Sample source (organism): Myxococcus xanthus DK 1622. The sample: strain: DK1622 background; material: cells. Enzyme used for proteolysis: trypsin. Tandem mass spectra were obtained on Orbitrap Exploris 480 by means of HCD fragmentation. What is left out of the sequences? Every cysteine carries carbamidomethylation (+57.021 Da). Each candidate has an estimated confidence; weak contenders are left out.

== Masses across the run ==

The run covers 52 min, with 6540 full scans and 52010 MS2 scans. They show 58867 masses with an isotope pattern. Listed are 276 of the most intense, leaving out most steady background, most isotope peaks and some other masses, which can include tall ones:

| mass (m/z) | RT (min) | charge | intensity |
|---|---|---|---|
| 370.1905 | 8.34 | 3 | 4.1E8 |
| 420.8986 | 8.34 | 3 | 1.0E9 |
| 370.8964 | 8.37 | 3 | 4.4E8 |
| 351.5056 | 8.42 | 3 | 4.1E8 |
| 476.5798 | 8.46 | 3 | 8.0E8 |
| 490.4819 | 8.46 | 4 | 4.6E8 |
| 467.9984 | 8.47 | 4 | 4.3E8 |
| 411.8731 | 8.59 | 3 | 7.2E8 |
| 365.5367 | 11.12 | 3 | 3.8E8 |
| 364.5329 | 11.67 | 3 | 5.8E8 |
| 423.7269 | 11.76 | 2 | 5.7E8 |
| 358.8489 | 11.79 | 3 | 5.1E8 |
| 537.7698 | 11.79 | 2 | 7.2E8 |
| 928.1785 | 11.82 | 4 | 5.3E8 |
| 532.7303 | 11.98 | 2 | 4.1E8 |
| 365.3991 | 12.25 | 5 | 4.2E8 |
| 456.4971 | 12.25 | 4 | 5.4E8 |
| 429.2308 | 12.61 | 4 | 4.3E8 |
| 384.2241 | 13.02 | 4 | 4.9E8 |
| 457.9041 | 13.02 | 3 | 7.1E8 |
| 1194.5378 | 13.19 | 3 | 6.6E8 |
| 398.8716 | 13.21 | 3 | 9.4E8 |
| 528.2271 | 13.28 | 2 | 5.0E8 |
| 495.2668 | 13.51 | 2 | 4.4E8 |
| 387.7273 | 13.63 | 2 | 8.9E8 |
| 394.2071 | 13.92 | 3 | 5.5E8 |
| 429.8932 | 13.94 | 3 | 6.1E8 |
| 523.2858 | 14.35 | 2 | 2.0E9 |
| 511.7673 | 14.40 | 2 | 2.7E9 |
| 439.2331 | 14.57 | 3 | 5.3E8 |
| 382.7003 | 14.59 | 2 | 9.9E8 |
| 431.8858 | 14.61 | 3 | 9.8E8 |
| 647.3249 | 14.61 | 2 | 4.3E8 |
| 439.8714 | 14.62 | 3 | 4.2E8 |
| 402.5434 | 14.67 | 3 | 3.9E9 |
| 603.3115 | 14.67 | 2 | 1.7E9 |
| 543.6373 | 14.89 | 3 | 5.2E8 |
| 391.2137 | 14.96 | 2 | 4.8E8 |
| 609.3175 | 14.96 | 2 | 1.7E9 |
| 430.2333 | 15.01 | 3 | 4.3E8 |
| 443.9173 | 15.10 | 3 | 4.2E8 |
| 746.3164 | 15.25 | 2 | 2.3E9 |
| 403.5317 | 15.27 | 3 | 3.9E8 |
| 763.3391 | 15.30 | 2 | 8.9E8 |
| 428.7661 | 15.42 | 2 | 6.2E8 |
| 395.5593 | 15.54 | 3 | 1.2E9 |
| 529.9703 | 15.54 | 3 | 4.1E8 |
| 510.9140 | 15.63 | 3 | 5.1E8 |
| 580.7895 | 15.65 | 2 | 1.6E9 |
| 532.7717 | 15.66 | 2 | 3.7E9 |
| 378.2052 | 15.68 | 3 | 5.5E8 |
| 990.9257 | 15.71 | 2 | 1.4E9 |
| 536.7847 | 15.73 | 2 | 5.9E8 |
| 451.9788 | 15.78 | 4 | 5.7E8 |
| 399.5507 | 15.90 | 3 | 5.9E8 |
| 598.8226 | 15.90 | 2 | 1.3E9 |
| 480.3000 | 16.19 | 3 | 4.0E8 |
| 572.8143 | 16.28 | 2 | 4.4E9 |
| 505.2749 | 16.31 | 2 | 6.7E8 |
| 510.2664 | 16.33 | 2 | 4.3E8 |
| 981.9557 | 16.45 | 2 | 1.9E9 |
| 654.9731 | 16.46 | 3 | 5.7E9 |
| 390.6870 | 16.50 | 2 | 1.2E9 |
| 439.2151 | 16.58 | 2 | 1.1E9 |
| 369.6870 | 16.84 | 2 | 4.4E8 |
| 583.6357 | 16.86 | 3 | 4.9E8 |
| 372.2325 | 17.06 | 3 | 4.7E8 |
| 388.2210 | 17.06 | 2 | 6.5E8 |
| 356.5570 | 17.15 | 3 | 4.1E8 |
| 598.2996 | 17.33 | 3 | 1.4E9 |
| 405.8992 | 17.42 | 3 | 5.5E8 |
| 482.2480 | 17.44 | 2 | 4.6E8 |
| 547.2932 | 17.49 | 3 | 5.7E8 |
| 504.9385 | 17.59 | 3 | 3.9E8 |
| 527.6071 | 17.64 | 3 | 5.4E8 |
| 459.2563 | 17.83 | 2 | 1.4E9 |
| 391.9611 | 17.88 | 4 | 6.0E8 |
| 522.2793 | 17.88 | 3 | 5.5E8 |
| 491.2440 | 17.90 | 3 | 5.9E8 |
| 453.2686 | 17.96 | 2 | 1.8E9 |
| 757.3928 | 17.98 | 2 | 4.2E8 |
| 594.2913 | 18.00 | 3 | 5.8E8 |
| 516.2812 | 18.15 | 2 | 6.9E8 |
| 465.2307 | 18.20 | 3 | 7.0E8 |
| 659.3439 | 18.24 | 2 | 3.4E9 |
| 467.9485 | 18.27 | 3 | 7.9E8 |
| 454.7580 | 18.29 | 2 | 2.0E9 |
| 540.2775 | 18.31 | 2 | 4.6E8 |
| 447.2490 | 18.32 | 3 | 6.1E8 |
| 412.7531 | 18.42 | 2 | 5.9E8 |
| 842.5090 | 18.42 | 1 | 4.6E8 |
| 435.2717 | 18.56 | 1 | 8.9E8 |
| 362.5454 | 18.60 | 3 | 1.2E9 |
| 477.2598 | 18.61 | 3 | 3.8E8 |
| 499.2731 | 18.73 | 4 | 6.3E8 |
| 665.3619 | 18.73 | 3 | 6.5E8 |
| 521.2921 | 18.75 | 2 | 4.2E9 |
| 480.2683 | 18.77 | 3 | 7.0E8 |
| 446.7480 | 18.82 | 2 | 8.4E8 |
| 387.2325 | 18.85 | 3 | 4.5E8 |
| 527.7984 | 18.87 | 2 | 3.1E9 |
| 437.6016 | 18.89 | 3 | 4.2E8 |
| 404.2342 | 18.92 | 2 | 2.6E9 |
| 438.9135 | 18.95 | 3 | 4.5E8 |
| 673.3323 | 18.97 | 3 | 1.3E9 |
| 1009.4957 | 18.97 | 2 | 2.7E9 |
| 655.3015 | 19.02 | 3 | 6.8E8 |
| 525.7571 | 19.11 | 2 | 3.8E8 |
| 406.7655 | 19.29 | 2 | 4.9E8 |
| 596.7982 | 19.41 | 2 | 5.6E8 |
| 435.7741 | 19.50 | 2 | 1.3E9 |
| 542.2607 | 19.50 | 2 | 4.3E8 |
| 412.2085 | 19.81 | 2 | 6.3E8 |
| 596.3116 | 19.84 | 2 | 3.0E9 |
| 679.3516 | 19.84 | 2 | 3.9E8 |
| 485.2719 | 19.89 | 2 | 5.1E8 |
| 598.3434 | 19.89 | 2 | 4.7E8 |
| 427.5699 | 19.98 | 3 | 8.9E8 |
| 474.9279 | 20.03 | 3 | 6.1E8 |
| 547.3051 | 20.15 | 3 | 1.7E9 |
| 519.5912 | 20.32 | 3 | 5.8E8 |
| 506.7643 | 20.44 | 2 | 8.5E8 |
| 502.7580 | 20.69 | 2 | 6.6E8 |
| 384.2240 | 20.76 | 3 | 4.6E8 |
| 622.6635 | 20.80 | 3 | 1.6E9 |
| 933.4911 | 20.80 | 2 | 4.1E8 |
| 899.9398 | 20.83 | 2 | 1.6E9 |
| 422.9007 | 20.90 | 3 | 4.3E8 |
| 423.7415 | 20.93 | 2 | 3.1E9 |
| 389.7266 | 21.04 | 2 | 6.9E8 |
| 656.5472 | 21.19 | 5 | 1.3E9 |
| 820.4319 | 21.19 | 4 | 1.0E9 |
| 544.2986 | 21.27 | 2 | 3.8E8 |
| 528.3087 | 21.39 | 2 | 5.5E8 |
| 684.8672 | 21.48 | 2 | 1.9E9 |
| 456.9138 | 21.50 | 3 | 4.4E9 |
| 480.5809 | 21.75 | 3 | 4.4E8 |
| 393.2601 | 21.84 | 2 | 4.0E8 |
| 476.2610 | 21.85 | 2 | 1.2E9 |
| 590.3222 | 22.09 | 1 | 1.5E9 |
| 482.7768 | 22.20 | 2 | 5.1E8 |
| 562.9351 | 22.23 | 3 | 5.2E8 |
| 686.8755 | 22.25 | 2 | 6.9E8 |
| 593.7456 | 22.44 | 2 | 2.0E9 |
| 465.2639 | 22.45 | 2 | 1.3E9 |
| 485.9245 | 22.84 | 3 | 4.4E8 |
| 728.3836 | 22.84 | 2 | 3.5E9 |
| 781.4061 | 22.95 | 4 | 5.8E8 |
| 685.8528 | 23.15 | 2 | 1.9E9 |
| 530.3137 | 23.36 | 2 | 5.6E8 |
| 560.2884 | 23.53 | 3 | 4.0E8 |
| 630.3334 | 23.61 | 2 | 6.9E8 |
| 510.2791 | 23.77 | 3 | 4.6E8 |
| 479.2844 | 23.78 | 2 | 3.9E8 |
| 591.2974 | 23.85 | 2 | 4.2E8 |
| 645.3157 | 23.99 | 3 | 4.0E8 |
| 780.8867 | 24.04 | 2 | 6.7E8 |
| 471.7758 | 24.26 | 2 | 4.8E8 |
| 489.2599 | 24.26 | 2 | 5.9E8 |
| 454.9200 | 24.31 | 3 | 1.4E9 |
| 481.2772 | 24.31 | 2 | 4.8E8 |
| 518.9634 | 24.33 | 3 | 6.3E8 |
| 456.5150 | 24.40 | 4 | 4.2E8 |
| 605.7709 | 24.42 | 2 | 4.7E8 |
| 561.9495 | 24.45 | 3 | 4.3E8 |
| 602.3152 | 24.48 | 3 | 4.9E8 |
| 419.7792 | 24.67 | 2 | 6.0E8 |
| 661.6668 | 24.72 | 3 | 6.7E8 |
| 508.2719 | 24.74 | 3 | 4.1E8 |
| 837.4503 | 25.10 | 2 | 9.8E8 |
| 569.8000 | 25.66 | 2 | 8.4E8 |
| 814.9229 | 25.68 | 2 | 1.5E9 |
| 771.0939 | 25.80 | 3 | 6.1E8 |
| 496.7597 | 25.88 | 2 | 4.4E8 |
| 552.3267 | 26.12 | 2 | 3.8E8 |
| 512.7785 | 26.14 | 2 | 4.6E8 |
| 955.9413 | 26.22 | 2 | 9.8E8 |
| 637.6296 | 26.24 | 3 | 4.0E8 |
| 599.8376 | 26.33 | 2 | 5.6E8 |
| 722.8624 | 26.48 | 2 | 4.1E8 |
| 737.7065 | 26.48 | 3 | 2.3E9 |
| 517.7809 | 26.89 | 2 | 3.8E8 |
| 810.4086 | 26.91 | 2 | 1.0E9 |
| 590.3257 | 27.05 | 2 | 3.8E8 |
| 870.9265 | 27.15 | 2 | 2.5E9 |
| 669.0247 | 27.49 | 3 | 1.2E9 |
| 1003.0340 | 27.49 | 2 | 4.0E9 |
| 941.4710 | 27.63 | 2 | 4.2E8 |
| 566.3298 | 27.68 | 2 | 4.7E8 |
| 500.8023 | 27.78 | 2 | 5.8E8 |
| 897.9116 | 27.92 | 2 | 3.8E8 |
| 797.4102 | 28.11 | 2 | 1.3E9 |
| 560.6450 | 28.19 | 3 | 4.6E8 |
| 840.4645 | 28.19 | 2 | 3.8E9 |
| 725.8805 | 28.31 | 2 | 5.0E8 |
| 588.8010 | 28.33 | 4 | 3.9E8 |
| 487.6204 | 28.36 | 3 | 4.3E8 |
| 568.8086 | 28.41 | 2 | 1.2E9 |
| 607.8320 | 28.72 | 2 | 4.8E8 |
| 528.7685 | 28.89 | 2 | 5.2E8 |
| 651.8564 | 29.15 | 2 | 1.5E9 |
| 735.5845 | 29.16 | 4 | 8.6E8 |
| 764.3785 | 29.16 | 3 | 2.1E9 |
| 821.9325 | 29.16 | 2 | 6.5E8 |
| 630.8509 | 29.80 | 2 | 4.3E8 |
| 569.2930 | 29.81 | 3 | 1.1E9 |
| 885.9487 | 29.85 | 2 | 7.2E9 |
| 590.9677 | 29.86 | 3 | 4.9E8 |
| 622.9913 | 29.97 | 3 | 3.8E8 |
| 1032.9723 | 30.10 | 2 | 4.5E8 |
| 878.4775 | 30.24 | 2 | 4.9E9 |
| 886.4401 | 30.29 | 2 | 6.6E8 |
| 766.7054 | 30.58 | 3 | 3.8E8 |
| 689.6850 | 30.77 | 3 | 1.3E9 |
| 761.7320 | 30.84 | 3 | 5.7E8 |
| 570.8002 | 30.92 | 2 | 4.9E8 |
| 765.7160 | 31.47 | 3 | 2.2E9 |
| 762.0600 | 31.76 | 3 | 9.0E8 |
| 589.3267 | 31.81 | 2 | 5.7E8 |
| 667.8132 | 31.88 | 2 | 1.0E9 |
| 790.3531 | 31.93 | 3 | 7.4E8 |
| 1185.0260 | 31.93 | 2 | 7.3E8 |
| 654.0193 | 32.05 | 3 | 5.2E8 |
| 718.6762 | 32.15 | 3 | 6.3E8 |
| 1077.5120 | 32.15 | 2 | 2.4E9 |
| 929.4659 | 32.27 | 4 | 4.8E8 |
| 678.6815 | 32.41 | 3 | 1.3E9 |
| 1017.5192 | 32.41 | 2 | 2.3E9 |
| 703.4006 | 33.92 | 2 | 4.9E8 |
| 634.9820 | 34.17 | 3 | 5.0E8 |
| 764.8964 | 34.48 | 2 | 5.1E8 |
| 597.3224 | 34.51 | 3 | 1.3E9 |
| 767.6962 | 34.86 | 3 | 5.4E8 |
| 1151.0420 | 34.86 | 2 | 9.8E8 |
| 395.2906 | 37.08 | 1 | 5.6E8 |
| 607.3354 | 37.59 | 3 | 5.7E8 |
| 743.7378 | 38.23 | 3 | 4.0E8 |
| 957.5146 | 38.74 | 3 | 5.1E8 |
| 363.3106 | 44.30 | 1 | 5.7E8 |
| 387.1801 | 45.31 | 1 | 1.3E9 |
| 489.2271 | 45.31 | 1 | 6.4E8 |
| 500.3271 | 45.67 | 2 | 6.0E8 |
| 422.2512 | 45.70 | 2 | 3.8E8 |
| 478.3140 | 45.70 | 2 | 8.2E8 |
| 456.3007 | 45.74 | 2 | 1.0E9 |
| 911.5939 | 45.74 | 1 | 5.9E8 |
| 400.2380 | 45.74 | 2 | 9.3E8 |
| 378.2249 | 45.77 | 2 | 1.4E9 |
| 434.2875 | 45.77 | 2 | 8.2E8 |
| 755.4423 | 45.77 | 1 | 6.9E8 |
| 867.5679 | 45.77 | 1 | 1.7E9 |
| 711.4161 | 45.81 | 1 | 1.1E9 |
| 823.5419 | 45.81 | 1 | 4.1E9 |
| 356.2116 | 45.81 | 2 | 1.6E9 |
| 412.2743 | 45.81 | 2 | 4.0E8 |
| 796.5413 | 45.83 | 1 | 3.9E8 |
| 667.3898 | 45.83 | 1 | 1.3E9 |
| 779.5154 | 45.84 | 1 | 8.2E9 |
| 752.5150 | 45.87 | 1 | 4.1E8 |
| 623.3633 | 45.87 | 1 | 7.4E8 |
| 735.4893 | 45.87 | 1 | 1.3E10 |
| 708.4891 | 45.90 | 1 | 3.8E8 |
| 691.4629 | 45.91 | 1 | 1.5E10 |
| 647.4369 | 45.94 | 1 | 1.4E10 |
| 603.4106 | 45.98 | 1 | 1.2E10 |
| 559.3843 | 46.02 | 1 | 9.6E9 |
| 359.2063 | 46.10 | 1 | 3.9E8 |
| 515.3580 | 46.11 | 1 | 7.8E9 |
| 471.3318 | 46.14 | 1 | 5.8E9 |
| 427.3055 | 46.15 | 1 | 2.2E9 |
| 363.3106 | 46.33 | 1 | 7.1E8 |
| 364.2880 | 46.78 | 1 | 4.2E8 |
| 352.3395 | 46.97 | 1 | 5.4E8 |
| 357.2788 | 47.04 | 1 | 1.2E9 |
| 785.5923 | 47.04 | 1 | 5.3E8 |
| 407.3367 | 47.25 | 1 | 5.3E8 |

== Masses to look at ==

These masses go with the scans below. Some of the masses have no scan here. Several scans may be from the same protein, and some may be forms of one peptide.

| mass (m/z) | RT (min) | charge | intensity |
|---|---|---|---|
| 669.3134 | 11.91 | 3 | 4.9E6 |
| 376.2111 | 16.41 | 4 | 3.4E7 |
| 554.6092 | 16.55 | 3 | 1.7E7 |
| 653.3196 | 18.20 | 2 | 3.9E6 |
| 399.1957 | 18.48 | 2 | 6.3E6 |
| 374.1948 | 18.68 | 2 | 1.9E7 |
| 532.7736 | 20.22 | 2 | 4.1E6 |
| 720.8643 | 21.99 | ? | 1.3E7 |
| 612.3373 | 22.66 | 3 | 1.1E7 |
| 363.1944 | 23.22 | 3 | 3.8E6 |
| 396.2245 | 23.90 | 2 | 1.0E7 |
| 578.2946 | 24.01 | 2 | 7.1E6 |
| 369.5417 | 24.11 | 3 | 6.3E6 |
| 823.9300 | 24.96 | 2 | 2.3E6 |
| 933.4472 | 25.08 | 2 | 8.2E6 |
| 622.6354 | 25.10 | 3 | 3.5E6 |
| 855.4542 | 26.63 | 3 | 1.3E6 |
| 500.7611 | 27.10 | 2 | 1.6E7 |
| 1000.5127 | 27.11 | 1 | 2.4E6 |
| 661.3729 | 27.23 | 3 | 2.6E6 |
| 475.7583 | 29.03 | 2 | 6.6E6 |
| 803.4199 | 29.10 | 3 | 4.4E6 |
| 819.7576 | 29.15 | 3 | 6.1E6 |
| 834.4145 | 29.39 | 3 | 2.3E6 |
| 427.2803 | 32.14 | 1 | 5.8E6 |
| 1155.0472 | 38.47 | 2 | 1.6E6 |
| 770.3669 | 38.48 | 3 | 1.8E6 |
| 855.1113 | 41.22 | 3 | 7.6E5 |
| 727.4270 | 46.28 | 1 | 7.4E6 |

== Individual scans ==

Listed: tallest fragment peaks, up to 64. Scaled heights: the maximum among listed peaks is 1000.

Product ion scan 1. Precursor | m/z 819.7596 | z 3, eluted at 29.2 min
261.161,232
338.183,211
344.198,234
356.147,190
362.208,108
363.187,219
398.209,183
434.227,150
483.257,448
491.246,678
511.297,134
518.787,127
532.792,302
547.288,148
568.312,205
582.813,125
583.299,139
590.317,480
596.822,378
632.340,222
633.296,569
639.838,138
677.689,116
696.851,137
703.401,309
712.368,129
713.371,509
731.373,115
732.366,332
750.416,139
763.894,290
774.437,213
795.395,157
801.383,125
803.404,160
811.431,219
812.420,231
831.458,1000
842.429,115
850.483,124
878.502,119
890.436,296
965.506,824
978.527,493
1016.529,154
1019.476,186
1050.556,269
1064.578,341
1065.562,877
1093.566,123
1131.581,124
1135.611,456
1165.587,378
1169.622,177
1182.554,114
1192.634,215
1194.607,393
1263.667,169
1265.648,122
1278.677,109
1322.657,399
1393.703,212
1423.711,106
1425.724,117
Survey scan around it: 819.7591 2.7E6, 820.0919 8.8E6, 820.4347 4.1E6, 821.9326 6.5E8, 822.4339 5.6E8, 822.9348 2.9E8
Top candidate: VAPRPTEVDVAGAESFGALVGASEK [near certain, 99%]
Source protein: Sigma-54 dependent transcriptional regulator, Fis family (MXAN_4899, Q1D2R7)
Matched peaks:
ion	m/z
b5++	261.161
y3+	363.187
y4+	434.227
b9++	483.257
y5+	491.246
b10++	532.792
b11++	568.312
y6+	590.317
b12++	596.822
b13++	632.340
b14++	696.851
y7+	703.401
b15-H2O++	731.373
y8+	774.437
y17-H2O++	795.395
y9+	831.458
b17++	842.429
b8+	850.483
b9+	965.506
y10+	978.527
b10+	1064.578
y11+	1065.562
b11+	1135.611
b12+	1192.634
y12+	1194.607
b13+	1263.667
y13+	1265.648
y14+	1322.657
y15+	1393.703

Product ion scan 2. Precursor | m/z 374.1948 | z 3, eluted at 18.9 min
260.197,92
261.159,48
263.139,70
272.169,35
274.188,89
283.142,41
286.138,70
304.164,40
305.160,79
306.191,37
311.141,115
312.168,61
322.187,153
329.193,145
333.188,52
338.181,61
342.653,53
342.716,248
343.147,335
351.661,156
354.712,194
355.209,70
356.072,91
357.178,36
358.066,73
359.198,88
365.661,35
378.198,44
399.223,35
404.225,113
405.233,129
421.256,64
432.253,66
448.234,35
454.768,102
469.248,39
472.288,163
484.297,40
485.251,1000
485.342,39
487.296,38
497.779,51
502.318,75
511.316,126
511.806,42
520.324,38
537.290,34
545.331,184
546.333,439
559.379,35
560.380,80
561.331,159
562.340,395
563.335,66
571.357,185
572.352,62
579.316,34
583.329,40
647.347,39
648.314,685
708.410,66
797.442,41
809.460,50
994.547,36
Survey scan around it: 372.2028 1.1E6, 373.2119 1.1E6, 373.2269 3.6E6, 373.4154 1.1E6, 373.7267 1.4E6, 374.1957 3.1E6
Top candidate: no peptide assigned

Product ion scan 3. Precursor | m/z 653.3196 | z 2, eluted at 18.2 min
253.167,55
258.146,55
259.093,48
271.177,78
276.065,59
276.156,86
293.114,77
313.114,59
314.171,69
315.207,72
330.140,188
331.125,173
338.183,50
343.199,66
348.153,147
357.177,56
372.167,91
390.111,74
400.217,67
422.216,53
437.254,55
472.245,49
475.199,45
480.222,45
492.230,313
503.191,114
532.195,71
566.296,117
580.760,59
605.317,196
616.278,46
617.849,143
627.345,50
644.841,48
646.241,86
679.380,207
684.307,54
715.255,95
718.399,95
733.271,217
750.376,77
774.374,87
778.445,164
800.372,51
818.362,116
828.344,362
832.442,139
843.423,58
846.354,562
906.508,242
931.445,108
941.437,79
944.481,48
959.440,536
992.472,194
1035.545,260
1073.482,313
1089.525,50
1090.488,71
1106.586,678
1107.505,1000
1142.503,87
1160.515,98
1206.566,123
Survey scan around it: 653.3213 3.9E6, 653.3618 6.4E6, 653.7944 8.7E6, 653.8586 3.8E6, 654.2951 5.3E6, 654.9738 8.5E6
Top candidate: VVDCNLISEEK [near certain, 99%]
Source protein: Sigma-54 dependent transcriptional regulator, Fis family (MXAN_4899, Q1D2R7)
Matched peaks:
ion	m/z
y2-H2O+	258.146
y2+	276.156
b3+	314.171
int. DCN	390.111
y4-NH3+	475.199
y4+	492.230
int. DCNL	503.191
y5+	605.317
b6-NH3+	684.307
y6+	718.399
y7+	832.442
y8+	992.472
y9+	1107.505
b10-NH3+	1142.503
y10+	1206.566
Likely co-fragmented peptide: AKAEQVLEVYR/2 at m/z 653.36, with b3+ 271.177, y2+ 338.183, b4+ 400.217, y3+ 437.254, y4+ 566.296, b6+ 627.345, y5+ 679.380, y6+ 778.445, y7+ 906.508, y8+ 1035.545, y9+ 1106.586

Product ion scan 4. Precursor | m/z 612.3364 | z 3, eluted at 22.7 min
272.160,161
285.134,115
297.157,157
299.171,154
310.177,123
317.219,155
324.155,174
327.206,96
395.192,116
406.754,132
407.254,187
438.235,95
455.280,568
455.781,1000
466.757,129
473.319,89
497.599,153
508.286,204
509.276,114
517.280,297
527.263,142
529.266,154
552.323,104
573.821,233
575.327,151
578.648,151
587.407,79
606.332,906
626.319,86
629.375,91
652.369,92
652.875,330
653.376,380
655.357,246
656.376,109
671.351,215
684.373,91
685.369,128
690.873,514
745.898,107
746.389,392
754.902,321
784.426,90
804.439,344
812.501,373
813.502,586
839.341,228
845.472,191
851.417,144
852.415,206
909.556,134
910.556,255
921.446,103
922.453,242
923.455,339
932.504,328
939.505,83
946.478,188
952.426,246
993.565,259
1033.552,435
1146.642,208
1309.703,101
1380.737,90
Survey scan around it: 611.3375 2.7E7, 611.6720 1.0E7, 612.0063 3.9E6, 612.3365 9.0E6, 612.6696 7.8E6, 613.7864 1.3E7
Top candidate: QVVQAYLTSGDKVELGK [near certain, 99%]
Source protein: Sigma-54 dependent transcriptional regulator, Fis family (MXAN_4899, Q1D2R7)
Matched peaks:
ion	m/z
int. VQA	299.171
b3-NH3+	310.177
y3+	317.219
b3+	327.206
b4-NH3+	438.235
y9++	466.757
b5-H2O+	508.286
b5-NH3+	509.276
y10++	517.280
y11++	573.821
precursor-H2O+++	606.332
y12++	655.357
b6-H2O+	671.351
y13++	690.873
y14-H2O++	745.898
y14-NH3++	746.389
y14++	754.902
y15++	804.439
y8+	845.472
y9+	932.504
y10+	1033.552
y11+	1146.642
y12+	1309.703
y13+	1380.737

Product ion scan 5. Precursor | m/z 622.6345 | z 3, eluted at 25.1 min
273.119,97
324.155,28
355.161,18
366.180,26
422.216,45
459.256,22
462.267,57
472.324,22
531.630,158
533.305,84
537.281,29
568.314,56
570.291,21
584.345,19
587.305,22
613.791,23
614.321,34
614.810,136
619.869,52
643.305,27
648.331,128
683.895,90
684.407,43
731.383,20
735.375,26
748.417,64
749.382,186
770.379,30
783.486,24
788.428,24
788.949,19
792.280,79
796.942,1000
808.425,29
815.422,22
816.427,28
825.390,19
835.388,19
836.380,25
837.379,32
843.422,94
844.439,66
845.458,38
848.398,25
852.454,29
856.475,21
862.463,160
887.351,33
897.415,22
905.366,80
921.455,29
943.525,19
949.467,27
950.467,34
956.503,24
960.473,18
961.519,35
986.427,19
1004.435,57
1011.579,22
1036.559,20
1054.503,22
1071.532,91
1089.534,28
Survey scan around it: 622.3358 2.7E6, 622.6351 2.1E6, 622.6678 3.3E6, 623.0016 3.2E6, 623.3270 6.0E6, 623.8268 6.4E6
Top candidate: VGSDSACDLVLTDATVSR [very likely, 90%]
Source protein: Sigma-54 dependent transcriptional regulator, Fis family (MXAN_4899, Q1D2R7)
Matched peaks:
ion	m/z
y4+	462.267
y5+	533.305
y6+	648.331
y7+	749.382
b8+	792.280
y8+	862.463
b9-H2O+	887.351
b9+	905.366
y9-H2O+	943.525
b10-H2O+	986.427
b10+	1004.435
Likely co-fragmented peptide: RDELESLLDR/2 at m/z 623.33, with b5+ 643.305, b7+ 843.422, b8+ 956.503, b9+ 1071.532

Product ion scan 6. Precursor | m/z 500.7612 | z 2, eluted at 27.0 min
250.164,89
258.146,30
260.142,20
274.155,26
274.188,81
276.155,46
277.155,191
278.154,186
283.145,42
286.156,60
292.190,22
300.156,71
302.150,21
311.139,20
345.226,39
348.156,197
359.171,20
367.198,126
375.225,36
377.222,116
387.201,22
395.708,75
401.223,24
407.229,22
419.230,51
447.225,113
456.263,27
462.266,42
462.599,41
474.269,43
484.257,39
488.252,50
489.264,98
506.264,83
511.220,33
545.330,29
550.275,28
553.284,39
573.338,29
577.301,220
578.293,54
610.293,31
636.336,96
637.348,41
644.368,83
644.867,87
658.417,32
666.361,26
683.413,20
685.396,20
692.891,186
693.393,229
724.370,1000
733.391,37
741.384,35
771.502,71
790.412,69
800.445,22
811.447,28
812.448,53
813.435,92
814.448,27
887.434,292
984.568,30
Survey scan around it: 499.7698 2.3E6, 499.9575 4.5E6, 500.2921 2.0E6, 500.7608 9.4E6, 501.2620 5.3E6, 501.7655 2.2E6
Top candidate: LYFAEVMK [near certain, 99%]
Source protein: Sigma-54 dependent transcriptional regulator, Fis family (MXAN_4899, Q1D2R7)
Matched peaks:
ion	m/z
y2-H2O+	260.142
b2+	277.155
y2+	278.154
int. YF-CO	283.145
int. AEV	300.156
int. YF	311.139
int. FAE	348.156
y3+	377.222
int. FAEV	447.225
y4-H2O+	488.252
y4+	506.264
int. YFAE	511.220
y5+	577.301
y6+	724.370
y7+	887.434

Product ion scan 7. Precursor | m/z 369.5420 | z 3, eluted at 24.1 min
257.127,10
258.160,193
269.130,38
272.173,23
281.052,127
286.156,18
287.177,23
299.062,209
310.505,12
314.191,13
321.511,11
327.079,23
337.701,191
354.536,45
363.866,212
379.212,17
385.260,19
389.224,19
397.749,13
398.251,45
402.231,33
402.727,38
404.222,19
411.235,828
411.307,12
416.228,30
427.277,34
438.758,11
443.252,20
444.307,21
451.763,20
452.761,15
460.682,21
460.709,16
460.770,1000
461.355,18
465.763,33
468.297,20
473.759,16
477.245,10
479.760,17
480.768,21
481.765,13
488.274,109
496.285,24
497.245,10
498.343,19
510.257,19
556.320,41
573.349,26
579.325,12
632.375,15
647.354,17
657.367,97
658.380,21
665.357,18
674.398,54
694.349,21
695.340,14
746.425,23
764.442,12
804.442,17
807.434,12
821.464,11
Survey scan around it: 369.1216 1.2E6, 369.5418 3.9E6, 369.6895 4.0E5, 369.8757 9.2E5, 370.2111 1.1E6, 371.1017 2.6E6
Top candidate: WVFTELRR [near certain, 99%]
Source protein: Sigma-54 dependent transcriptional regulator, Fis family (MXAN_4899, Q1D2R7)
Matched peaks:
ion	m/z
a2+	258.160
b2+	286.156
y4++	287.177
y2-NH3+	314.191
y5++	337.701
precursor-NH3+++	363.866
y6-H2O++	402.231
y6-NH3++	402.727
y6++	411.235
y3-NH3+	427.277
y3+	444.307
y7-H2O++	451.763
y7++	460.770
y4-NH3+	556.320
y4+	573.349
y5-NH3+	657.367
y5+	674.398
y6-NH3+	804.442
y6+	821.464

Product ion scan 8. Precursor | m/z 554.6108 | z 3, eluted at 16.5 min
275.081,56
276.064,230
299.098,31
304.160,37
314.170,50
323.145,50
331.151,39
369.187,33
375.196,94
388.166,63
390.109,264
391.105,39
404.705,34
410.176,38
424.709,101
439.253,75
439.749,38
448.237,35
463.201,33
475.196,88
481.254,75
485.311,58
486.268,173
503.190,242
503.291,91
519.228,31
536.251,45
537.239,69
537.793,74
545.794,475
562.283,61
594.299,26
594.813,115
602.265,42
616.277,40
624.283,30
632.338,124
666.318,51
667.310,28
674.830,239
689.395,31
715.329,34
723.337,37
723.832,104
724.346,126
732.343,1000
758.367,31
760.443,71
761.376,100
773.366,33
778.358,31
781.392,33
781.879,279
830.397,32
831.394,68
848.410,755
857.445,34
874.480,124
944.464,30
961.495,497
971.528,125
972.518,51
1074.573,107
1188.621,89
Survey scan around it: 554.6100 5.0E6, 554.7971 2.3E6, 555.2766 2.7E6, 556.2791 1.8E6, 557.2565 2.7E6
Compared with scan 3, the neutral mass is about 356.19 Da heavier. Shared peaks include that scan's b3+. Moved by the same mass: scan 3's y2+ to 632.338 (y5+ here), y4+ to 848.410 (y7+ here), y5+ to 961.495 (y8+ here), y6+ to 1074.573 (y9+ here), y7+ to 1188.621 (y10+ here).
Top candidate: VVDCNLISEEKAER [near certain, 99%]
Source protein: Sigma-54 dependent transcriptional regulator, Fis family (MXAN_4899, Q1D2R7)
Matched peaks:
ion	m/z
int. CN	275.081
int. DC	276.064
y2+	304.160
b3+	314.170
y3+	375.196
int. CNL	388.166
int. DCN	390.109
y7++	424.709
y8++	481.254
y4-NH3+	486.268
int. DCNL	503.190
y4+	503.291
y9++	537.793
y10++	594.813
y5+	632.338
y11-NH3++	666.318
y11++	674.830
y12-H2O++	723.337
y12-NH3++	723.832
y12++	732.343
y6+	761.376
y13-NH3++	773.366
y13++	781.879
y7-H2O+	830.397
y7-NH3+	831.394
y7+	848.410
y8-NH3+	944.464
y8+	961.495
y9+	1074.573
y10+	1188.621
Likely co-fragmented peptide: HPNAGFPGALK/2 at m/z 554.80, with y5+ 485.311, y7+ 689.395, b8+ 778.358, y9+ 874.480, y10+ 971.528

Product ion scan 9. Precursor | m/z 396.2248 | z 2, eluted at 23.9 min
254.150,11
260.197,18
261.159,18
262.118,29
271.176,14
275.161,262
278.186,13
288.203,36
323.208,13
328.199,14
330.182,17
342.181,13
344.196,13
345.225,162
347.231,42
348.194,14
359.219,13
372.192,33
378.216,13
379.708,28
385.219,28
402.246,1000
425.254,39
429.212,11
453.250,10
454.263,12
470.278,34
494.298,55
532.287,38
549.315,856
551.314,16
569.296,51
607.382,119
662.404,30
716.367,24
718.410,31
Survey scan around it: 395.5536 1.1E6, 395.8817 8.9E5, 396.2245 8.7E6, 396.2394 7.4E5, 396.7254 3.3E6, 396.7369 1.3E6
Top candidate: ELFGGLR [near certain, 99%]
Source protein: Sigma-54 dependent transcriptional regulator, Fis family (MXAN_4899, Q1D2R7)
Matched peaks:
ion	m/z
int. LF	261.159
int. FGG	262.118
y2-NH3+	271.176
y5++	275.161
y2+	288.203
y3-NH3+	328.199
y3+	345.225
b3-H2O+	372.192
y4-NH3+	385.219
y4+	402.246
b4-H2O+	429.212
y5-NH3+	532.287
y5+	549.315
y6+	662.404

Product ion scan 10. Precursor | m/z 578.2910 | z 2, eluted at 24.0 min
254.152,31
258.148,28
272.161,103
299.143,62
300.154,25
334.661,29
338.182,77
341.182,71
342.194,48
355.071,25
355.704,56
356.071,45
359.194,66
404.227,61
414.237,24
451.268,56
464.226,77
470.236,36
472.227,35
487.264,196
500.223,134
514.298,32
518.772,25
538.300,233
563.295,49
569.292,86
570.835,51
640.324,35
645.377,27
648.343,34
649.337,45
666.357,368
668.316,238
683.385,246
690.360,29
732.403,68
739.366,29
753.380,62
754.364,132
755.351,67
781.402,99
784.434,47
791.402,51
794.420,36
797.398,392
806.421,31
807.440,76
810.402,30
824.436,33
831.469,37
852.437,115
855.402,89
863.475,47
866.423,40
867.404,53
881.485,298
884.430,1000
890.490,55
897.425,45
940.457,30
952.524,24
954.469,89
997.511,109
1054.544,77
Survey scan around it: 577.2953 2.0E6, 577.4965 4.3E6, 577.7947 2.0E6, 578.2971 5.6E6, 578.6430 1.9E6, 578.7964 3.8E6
Top candidate: TGLSMQSLYR [very likely, 90%]
Source protein: Sigma-54 dependent transcriptional regulator, Fis family (MXAN_4899, Q1D2R7)
Matched peaks:
ion	m/z
b3-H2O+	254.152
b3+	272.161
y2+	338.182
b4-H2O+	341.182
b4+	359.194
y3+	451.268
b5-H2O+	472.227
y9-H2O++	518.772
y4+	538.300
precursor-H2O++	569.292
y5-H2O+	648.343
y5-NH3+	649.337
y5+	666.357
y6+	797.398
y7-H2O+	866.423
y7-NH3+	867.404
y7+	884.430
y8+	997.511
y9+	1054.544
Likely co-fragmented peptide: HSGAFPALAPTPVPGASR/3 at m/z 578.31, with y5+ 487.264, b5+ 500.223, b7+ 668.316, y7+ 683.385, b8+ 781.402, y8+ 784.434, b9+ 852.437, y9+ 881.485, y10+ 952.524

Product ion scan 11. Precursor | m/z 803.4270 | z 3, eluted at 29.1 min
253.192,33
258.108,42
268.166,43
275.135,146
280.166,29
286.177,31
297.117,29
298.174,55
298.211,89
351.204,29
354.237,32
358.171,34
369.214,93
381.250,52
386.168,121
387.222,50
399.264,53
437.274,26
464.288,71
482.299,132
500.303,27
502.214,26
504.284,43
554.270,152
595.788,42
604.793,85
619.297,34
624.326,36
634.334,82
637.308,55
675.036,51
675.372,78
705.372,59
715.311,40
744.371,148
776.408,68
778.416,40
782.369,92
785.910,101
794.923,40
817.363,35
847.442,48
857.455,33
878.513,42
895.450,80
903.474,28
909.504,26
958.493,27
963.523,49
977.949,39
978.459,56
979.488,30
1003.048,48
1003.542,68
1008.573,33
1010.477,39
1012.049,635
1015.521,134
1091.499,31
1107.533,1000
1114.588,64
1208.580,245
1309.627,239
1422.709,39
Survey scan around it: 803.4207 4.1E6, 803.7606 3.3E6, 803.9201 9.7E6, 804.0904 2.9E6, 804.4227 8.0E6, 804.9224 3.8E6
Top candidate: AEGQPPTTQVATLVGTLPYHEAK [very likely, 90%]
Source protein: Sigma-54 dependent transcriptional regulator, Fis family (MXAN_4899, Q1D2R7)
Matched peaks:
ion	m/z
b3+	258.108
int. ATL-H2O	268.166
int. ATL	286.177
a4+	358.171
int. GTLP	369.214
b4+	386.168
y6+	744.371
b8+	782.369
y7+	857.455
y8+	958.493
y18++	963.523
y19-H2O++	1003.048
y19-NH3++	1003.542
y19++	1012.049
y9+	1015.521
y10+	1114.588

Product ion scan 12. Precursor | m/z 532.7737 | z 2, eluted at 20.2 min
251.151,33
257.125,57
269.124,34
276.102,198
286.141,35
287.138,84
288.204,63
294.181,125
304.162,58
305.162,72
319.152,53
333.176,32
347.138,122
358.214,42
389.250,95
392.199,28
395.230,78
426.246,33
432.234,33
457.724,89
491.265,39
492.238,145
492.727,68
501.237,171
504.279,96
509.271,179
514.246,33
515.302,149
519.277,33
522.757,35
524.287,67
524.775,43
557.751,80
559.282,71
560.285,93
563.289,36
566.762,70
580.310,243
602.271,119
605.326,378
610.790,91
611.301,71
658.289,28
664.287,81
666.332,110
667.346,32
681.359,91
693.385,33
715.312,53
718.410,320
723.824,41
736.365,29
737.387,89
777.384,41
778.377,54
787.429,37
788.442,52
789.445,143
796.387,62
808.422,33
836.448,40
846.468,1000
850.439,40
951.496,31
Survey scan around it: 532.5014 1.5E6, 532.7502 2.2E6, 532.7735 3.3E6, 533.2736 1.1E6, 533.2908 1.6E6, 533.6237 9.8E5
Top candidate: SMGAITDTIR [near certain, 99%]
Source protein: Methyl-accepting chemotaxis protein DifA (difA, Q1CXR0)
Matched peaks:
ion	m/z
b3+	276.102
y2+	288.204
b4+	347.138
y3+	389.250
y7++	395.230
y4+	504.279
y5+	605.326
b7-H2O+	658.289
y6+	718.410
y7+	789.445
y8+	846.468

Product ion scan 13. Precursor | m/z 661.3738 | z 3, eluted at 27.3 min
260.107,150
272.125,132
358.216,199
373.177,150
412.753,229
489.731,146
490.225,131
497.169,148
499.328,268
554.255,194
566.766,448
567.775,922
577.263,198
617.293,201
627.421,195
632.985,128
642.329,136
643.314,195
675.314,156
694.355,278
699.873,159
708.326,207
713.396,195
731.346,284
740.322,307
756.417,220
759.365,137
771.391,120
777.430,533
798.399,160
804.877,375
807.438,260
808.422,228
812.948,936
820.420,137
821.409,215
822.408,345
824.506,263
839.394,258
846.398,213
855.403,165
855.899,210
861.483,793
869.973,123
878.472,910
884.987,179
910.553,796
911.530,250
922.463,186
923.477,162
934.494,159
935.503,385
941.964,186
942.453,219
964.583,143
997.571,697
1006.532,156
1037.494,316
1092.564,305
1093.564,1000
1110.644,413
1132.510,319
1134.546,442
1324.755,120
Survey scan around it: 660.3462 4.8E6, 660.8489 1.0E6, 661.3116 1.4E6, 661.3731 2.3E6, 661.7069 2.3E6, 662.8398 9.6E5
Top candidate: LLMAGATDVLSPADKPAIAK [near certain, 99%]
Source protein: GSPII_E domain/HD domain/response regulator (MXAN_2807, Q1D8J9)
Matched peaks:
ion	m/z
int. MAG	260.107
b3+	358.216
y5+	499.328
y6+	627.421
y14++	713.396
y16++	777.430
y17++	812.948
y18-NH3++	869.973
y18++	878.472
y9+	910.553
y10+	997.571
y11+	1110.644
y13+	1324.755

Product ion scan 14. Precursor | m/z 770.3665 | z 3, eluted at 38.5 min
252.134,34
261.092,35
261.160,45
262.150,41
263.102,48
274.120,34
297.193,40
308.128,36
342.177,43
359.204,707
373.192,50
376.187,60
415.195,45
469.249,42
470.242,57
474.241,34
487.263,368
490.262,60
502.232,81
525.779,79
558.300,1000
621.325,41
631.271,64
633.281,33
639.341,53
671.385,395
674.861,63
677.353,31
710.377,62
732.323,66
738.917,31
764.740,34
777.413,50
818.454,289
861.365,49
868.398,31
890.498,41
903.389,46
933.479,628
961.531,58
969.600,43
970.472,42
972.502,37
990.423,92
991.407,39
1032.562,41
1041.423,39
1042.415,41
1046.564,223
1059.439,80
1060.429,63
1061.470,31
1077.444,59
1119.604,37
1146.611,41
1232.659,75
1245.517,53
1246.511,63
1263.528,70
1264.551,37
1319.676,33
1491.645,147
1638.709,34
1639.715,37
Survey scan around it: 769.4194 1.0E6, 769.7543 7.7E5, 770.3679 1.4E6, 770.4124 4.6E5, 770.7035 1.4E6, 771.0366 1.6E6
Top candidate: GALMEETGNSSWLDFLAQPSR [near certain, 99%]
Source protein: Sigma-54 dependent transcriptional regulator, Fis family (MXAN_4899, Q1D2R7)
Matched peaks:
ion	m/z
int. ME	261.092
int. FL	261.160
y2+	262.150
int. DF	263.102
int. SW	274.120
y3-NH3+	342.177
y3+	359.204
b4+	373.192
int. LDF	376.187
int. WLD	415.195
y4-H2O+	469.249
a5+	474.241
y4+	487.263
b5+	502.232
y5+	558.300
b6+	631.271
y6+	671.385
b7+	732.323
y7+	818.454
b9+	903.389
y8+	933.479
b10+	990.423
y9+	1046.564
b11-H2O+	1059.439
b11-NH3+	1060.429
b11+	1077.444
b12-H2O+	1245.517
b12-NH3+	1246.511
b12+	1263.528
y11+	1319.676
b14+	1491.645
b15+	1638.709
b15+ isotope	1639.715

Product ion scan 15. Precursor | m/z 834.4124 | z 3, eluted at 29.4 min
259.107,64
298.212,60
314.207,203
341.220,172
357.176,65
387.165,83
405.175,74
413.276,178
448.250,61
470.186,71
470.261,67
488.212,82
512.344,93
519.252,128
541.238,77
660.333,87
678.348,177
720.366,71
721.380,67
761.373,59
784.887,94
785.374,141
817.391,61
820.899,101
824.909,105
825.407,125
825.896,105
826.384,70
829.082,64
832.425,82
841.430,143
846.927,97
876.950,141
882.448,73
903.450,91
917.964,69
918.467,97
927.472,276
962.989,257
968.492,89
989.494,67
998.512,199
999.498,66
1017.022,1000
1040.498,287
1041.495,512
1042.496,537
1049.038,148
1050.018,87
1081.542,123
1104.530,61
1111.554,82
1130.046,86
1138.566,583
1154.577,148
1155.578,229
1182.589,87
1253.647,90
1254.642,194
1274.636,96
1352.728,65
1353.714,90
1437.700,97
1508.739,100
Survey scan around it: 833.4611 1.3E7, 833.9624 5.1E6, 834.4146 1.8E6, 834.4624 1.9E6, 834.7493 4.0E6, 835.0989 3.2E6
Top candidate: EFQTAATALESAVAAHAATPDATTR [near certain, 99%]
Source protein: Imelysin-like domain-containing protein (MXAN_5025, Q1D2E3)
Matched peaks:
ion	m/z
b2-H2O+	259.107
b3-H2O+	387.165
b3+	405.175
y4+	448.250
b4-H2O+	488.212
y6+	660.333
y15++	720.366
y7+	761.373
y16++	784.887
y8+	832.425
y17++	841.430
y18++	876.950
y9+	903.450
y19-H2O++	918.467
y19++	927.472
y20++	962.989
y21-H2O++	989.494
y21++	998.512
y10+	1040.498
y22++	1049.038
b23-H2O++	1104.530
y11+	1111.554
y12+	1182.589
Likely co-fragmented peptide: IINEPTAAALAYGLDKVQDGGTER/3 at m/z 834.77, with b3+ 341.220, b4+ 470.261, y5+ 519.252, y12+ 1274.636, y13+ 1437.700, y14+ 1508.739

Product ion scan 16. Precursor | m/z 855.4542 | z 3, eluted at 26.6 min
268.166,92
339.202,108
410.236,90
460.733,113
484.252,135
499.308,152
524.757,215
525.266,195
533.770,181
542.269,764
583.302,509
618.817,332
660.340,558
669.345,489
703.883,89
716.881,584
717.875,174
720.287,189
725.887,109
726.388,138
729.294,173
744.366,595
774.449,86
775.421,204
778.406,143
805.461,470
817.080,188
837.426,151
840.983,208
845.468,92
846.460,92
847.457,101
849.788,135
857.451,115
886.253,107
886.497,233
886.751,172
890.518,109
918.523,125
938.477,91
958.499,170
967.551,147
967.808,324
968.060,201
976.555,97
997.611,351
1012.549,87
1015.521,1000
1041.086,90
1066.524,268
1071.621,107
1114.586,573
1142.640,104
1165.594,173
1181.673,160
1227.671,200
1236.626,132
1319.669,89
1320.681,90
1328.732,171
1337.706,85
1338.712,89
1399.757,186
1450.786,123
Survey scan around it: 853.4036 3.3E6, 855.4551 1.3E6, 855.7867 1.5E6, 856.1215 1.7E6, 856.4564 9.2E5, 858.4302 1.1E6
Against scan 11, this peptide measures about 156.08 Da heavier. Recurring here: that scan's y6+, y7+, y8+, y9+ and y10+.
Top candidate: RAEGQPPTTQVATLVGTLPYHEAK [near certain, 99%]
Source protein: Sigma-54 dependent transcriptional regulator, Fis family (MXAN_4899, Q1D2R7)
Matched peaks:
ion	m/z
b9-H2O++	460.733
y4+	484.252
b10-H2O++	524.757
int. PPTTQ	525.266
b10++	533.770
b5+	542.269
b11++	583.302
b12++	618.817
b13-H2O++	660.340
b13++	669.345
b14-H2O++	716.881
b14++	725.887
b14++ isotope	726.388
y6+	744.366
b15++	775.421
b8+	837.426
precursor-NH3+++	849.788
y7+	857.451
b9+	938.477
y8+	958.499
y9+	1015.521
b10+	1066.524
y10+	1114.586
b11+	1165.594
y11+	1227.671
b12+	1236.626
b13-H2O+	1319.669
b13-H2O+ isotope	1320.681
y12+	1328.732
y13+	1399.757
b14+	1450.786

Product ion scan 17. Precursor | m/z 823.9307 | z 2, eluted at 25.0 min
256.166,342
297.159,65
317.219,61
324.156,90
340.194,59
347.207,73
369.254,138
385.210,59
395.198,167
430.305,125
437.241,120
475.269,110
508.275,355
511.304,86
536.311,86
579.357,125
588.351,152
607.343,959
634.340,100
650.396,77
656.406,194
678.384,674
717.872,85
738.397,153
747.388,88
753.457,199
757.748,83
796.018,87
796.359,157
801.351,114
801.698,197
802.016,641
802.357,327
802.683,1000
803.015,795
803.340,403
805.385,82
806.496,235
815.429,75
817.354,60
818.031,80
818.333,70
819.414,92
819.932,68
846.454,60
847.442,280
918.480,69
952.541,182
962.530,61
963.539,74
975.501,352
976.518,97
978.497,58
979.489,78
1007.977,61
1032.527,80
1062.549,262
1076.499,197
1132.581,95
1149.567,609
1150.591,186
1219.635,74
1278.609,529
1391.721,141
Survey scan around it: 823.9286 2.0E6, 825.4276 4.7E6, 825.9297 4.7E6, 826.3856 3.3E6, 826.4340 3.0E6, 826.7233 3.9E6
Top candidate: AALLESSGACVLQTAR [near certain, 99%]
Source protein: Imelysin-like domain-containing protein (MXAN_5025, Q1D2E3)
Matched peaks:
ion	m/z
b3+	256.166
y3+	347.207
b4+	369.254
y4+	475.269
y5+	588.351
precursor-NH3++	815.429
y7+	847.442
y8+	918.480
y9+	975.501
y10+	1062.549
y11+	1149.567
y12+	1278.609
y13+	1391.721

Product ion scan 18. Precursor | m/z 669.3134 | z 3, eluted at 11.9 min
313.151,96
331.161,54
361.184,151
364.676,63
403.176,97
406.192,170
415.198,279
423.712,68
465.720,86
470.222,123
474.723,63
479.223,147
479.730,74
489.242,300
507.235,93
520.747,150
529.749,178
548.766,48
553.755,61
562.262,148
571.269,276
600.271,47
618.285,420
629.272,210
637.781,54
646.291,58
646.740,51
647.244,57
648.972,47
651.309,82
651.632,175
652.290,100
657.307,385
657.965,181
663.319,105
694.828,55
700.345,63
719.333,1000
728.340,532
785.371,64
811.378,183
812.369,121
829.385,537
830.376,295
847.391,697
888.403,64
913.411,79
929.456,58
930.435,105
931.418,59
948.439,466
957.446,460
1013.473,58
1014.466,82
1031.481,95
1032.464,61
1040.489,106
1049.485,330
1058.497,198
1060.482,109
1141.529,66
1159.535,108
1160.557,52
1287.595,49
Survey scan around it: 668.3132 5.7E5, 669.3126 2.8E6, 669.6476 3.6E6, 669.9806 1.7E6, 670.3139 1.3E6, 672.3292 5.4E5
Top candidate: MDRPEVTQTTQTEQEGR [near certain, 99%]
Source protein: Sigma-54 dependent transcriptional regulator, Fis family (MXAN_4899, Q1D2R7)
Matched peaks:
ion	m/z
int. TQT-H2O	313.151
int. TQT	331.161
y3+	361.184
b6++	364.676
b3+	403.176
b7-H2O++	406.192
b7++	415.198
y8-H2O++	465.720
b8-H2O++	470.222
y8++	474.723
b8++	479.223
y4+	489.242
b9-H2O++	520.747
b9++	529.749
b10-H2O++	571.269
y5-H2O+	600.271
y5+	618.285
b5+	629.272
b12++	694.828
a6+	700.345
y6+	719.333
b6+	728.340
b7-H2O+	811.378
b7-NH3+	812.369
b7+	829.385
y7+	847.391
a8+	929.456
y8-H2O+	930.435
y8-NH3+	931.418
y8+	948.439
b8+	957.446
y9-H2O+	1031.481
y9-NH3+	1032.464
b9-H2O+	1040.489
y9+	1049.485
b9+	1058.497
b10-H2O+	1141.529
b10+	1159.535
b11+	1287.595

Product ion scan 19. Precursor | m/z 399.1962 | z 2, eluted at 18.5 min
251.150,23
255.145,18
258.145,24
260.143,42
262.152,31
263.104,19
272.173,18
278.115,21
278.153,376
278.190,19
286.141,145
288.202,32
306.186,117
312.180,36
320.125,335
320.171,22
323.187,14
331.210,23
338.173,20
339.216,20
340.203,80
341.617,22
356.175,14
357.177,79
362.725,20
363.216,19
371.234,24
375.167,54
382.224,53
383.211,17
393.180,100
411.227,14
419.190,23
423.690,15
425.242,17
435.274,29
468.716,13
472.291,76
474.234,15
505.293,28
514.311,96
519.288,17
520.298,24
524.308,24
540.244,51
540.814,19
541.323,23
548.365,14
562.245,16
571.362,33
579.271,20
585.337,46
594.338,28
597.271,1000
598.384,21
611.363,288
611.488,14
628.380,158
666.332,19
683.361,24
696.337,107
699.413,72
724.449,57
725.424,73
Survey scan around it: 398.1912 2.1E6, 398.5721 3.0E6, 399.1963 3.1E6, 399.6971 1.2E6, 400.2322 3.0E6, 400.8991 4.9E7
Top candidate: TVGFDMK [near certain, 99%]
Source protein: Sigma-54 dependent transcriptional regulator, Fis family (MXAN_4899, Q1D2R7)
Matched peaks:
ion	m/z
b3+	258.145
y2-H2O+	260.143
int. FD	263.104
y2+	278.153
int. GFD	320.125
y3-H2O+	375.167
y3+	393.180
int. VGFD	419.190
y4+	540.244
y5+	597.271
y6+	696.337

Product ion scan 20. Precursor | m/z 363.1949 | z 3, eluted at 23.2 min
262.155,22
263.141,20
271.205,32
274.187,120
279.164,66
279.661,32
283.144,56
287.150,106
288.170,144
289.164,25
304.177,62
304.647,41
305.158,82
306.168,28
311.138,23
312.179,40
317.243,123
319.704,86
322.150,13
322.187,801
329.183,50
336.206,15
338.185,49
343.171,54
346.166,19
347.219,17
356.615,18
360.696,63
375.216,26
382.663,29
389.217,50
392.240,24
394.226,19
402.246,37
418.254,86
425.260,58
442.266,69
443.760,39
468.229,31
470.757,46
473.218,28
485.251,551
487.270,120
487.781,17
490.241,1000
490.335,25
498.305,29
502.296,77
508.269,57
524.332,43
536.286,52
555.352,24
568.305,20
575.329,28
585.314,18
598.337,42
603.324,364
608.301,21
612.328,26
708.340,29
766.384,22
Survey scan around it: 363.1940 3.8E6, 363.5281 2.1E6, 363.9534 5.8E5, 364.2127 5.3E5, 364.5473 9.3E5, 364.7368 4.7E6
Top candidate: FRADLYFR [near certain, 99%]
Source protein: Sigma-54 dependent transcriptional regulator, Fis family (MXAN_4899, Q1D2R7)
Matched peaks:
ion	m/z
int. YF-CO	283.144
b2-NH3+	287.150
b2+	304.177
y2-NH3+	305.158
int. YF	311.138
y2+	322.187
int. RAD	343.171
a3+	347.219
b3+	375.216
y3-NH3+	468.229
y7++	470.757
b4-NH3+	473.218
y3+	485.251
b4+	490.241
a5+	575.329
b5-H2O+	585.314
y4+	598.337
b5+	603.324
b6+	766.384

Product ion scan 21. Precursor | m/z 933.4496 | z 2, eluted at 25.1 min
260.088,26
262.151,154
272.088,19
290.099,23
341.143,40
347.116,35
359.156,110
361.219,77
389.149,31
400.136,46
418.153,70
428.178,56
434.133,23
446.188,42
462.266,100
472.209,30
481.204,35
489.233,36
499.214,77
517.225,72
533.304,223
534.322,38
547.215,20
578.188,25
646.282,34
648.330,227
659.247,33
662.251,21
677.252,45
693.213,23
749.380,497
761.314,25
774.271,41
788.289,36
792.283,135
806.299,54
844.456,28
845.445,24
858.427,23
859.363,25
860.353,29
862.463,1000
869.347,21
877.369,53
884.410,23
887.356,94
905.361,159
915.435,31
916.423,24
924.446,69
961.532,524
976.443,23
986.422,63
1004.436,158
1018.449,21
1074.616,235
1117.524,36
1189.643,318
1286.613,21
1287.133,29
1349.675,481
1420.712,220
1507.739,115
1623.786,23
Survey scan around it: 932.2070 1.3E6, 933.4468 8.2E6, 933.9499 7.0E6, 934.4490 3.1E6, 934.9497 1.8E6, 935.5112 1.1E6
Same neutral mass as scan 5, in a different charge state and at about the same time. Shared peaks include scan 5's b8+, b9+, b10+, y4+, y5+, y6+, y7+ and y8+.
Top candidate: VGSDSACDLVLTDATVSR [near certain, 99%]
Source protein: Sigma-54 dependent transcriptional regulator, Fis family (MXAN_4899, Q1D2R7)
Matched peaks:
ion	m/z
int. GSD	260.088
y2+	262.151
int. SDS-H2O	272.088
int. SDS	290.099
b4-H2O+	341.143
b4+	359.156
y3+	361.219
int. CDL	389.149
b5-H2O+	428.178
int. DSAC	434.133
b5+	446.188
y4+	462.266
a6+	489.233
b6-H2O+	499.214
b6+	517.225
y5+	533.304
y6+	648.330
b7-H2O+	659.247
b7+	677.252
y7+	749.380
b8-H2O+	774.271
b8+	792.283
y8-H2O+	844.456
y8+	862.463
a9+	877.369
b9-H2O+	887.356
b9+	905.361
precursor-H2O++	924.446
y9+	961.532
a10+	976.443
b10-H2O+	986.422
b10+	1004.436
y10+	1074.616
b11+	1117.524
y11+	1189.643
y12+	1349.675
y13+	1420.712
y14+	1507.739

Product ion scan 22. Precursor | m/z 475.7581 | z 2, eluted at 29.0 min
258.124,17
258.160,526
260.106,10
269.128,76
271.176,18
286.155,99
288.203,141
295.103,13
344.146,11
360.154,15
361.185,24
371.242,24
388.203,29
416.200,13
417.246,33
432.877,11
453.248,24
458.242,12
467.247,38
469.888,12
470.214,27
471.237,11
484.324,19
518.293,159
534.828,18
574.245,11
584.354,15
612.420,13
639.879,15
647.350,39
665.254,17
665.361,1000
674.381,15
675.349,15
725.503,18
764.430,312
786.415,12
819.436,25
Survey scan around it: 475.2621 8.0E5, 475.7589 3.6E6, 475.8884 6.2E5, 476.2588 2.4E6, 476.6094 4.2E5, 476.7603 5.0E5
Compared with scan 7, the neutral mass is about 156.10 Da lighter. Shared peaks include that scan's b2+. Shifted by that mass: that scan's y3+ to 288.203 (y2+ here), y4+ to 417.246 (y3+ here), y5+ to 518.293 (y4+ here), y6+ to 665.361 (y5+ here).
Top candidate: WVFTELR [near certain, 99%]
Source protein: Sigma-54 dependent transcriptional regulator, Fis family (MXAN_4899, Q1D2R7)
Matched peaks:
ion	m/z
a2+	258.160
y2-NH3+	271.176
b2+	286.155
y2+	288.203
y3+	417.246
precursor-NH3++	467.247
y4+	518.293
y5-H2O+	647.350
y5+	665.361
y6+	764.430

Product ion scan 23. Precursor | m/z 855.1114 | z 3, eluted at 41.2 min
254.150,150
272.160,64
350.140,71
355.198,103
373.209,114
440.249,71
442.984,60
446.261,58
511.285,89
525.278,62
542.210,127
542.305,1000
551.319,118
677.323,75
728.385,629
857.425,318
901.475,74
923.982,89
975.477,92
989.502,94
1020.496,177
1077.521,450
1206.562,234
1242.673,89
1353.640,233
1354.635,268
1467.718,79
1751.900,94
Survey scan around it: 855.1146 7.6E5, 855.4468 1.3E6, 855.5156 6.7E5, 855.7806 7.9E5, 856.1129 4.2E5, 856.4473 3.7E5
Top candidate: ASITLTPQTLALFEGYEWPGNVR [very likely, 90%]
Source protein: Sigma-54 dependent transcriptional regulator, Fis family (MXAN_4899, Q1D2R7)
Matched peaks:
ion	m/z
b3-H2O+	254.150
b3+	272.160
b4-H2O+	355.198
b4+	373.209
y5-NH3+	525.278
y5+	542.305
y11++	677.323
y6+	728.385
y7+	857.425
y8+	1020.496
y9+	1077.521
y10+	1206.562
y11+	1353.640
y11+ isotope	1354.635
y15+	1751.900

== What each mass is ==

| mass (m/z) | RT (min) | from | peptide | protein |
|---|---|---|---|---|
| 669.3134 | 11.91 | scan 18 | MDRPEVTQTTQTEQEGR | Sigma-54 dependent transcriptional regulator, Fis family (Q1D2R7) |
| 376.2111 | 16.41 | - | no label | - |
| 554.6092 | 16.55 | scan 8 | VVDCNLISEEKAER | Sigma-54 dependent transcriptional regulator, Fis family (Q1D2R7) |
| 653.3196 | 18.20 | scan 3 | VVDCNLISEEK | Sigma-54 dependent transcriptional regulator, Fis family (Q1D2R7) |
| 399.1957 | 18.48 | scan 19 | TVGFDMK | Sigma-54 dependent transcriptional regulator, Fis family (Q1D2R7) |
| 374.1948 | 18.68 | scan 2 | no label | - |
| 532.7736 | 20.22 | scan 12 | SMGAITDTIR | difA |
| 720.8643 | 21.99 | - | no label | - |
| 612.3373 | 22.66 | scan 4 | QVVQAYLTSGDKVELGK | Sigma-54 dependent transcriptional regulator, Fis family (Q1D2R7) |
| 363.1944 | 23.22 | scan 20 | FRADLYFR | Sigma-54 dependent transcriptional regulator, Fis family (Q1D2R7) |
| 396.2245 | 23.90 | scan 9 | ELFGGLR | Sigma-54 dependent transcriptional regulator, Fis family (Q1D2R7) |
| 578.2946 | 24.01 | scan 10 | TGLSMQSLYR | Sigma-54 dependent transcriptional regulator, Fis family (Q1D2R7) |
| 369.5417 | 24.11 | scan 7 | WVFTELRR | Sigma-54 dependent transcriptional regulator, Fis family (Q1D2R7) |
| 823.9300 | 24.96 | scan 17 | AALLESSGACVLQTAR | Imelysin-like domain-containing protein (Q1D2E3) |
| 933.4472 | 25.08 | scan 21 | VGSDSACDLVLTDATVSR | Sigma-54 dependent transcriptional regulator, Fis family (Q1D2R7) |
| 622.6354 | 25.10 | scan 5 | VGSDSACDLVLTDATVSR | Sigma-54 dependent transcriptional regulator, Fis family (Q1D2R7) |
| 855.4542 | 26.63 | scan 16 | RAEGQPPTTQVATLVGTLPYHEAK | Sigma-54 dependent transcriptional regulator, Fis family (Q1D2R7) |
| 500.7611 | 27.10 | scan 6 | LYFAEVMK | Sigma-54 dependent transcriptional regulator, Fis family (Q1D2R7) |
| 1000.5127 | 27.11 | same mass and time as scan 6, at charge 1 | LYFAEVMK | Sigma-54 dependent transcriptional regulator, Fis family (Q1D2R7) |
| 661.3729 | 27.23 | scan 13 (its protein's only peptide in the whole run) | LLMAGATDVLSPADKPAIAK | GSPII_E domain/HD domain/response regulator (Q1D8J9) (rests on one peptide) |
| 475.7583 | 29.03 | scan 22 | WVFTELR | Sigma-54 dependent transcriptional regulator, Fis family (Q1D2R7) |
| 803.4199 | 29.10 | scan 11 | AEGQPPTTQVATLVGTLPYHEAK | Sigma-54 dependent transcriptional regulator, Fis family (Q1D2R7) |
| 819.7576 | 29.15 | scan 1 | VAPRPTEVDVAGAESFGALVGASEK | Sigma-54 dependent transcriptional regulator, Fis family (Q1D2R7) |
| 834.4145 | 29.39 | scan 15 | EFQTAATALESAVAAHAATPDATTR | Imelysin-like domain-containing protein (Q1D2E3) |
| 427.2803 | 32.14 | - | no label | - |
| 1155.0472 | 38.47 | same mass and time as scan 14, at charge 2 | GALMEETGNSSWLDFLAQPSR | Sigma-54 dependent transcriptional regulator, Fis family (Q1D2R7) |
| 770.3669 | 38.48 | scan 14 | GALMEETGNSSWLDFLAQPSR | Sigma-54 dependent transcriptional regulator, Fis family (Q1D2R7) |
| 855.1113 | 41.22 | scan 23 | ASITLTPQTLALFEGYEWPGNVR | Sigma-54 dependent transcriptional regulator, Fis family (Q1D2R7) |
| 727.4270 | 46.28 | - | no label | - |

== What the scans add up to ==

- Scans 1, 3, 4, 5, 6, 7, 8, 9, 10, 11, 14, 16, 18, 19, 20, 21, 22 and 23: 17 peptides of Sigma-54 dependent transcriptional regulator, Fis family (MXAN_4899, Q1D2R7). These scans cover residues 1-17, 49-66, 95-111, 118-142, 145-152, 190-210, 287-294, 325-347, 356-400, 410-424 and 430-439 of its 459 residues.
- Scans 15 and 17: 2 peptides of Imelysin-like domain-containing protein (MXAN_5025, Q1D2E3). These scans cover residues 80-120 of its 438 residues.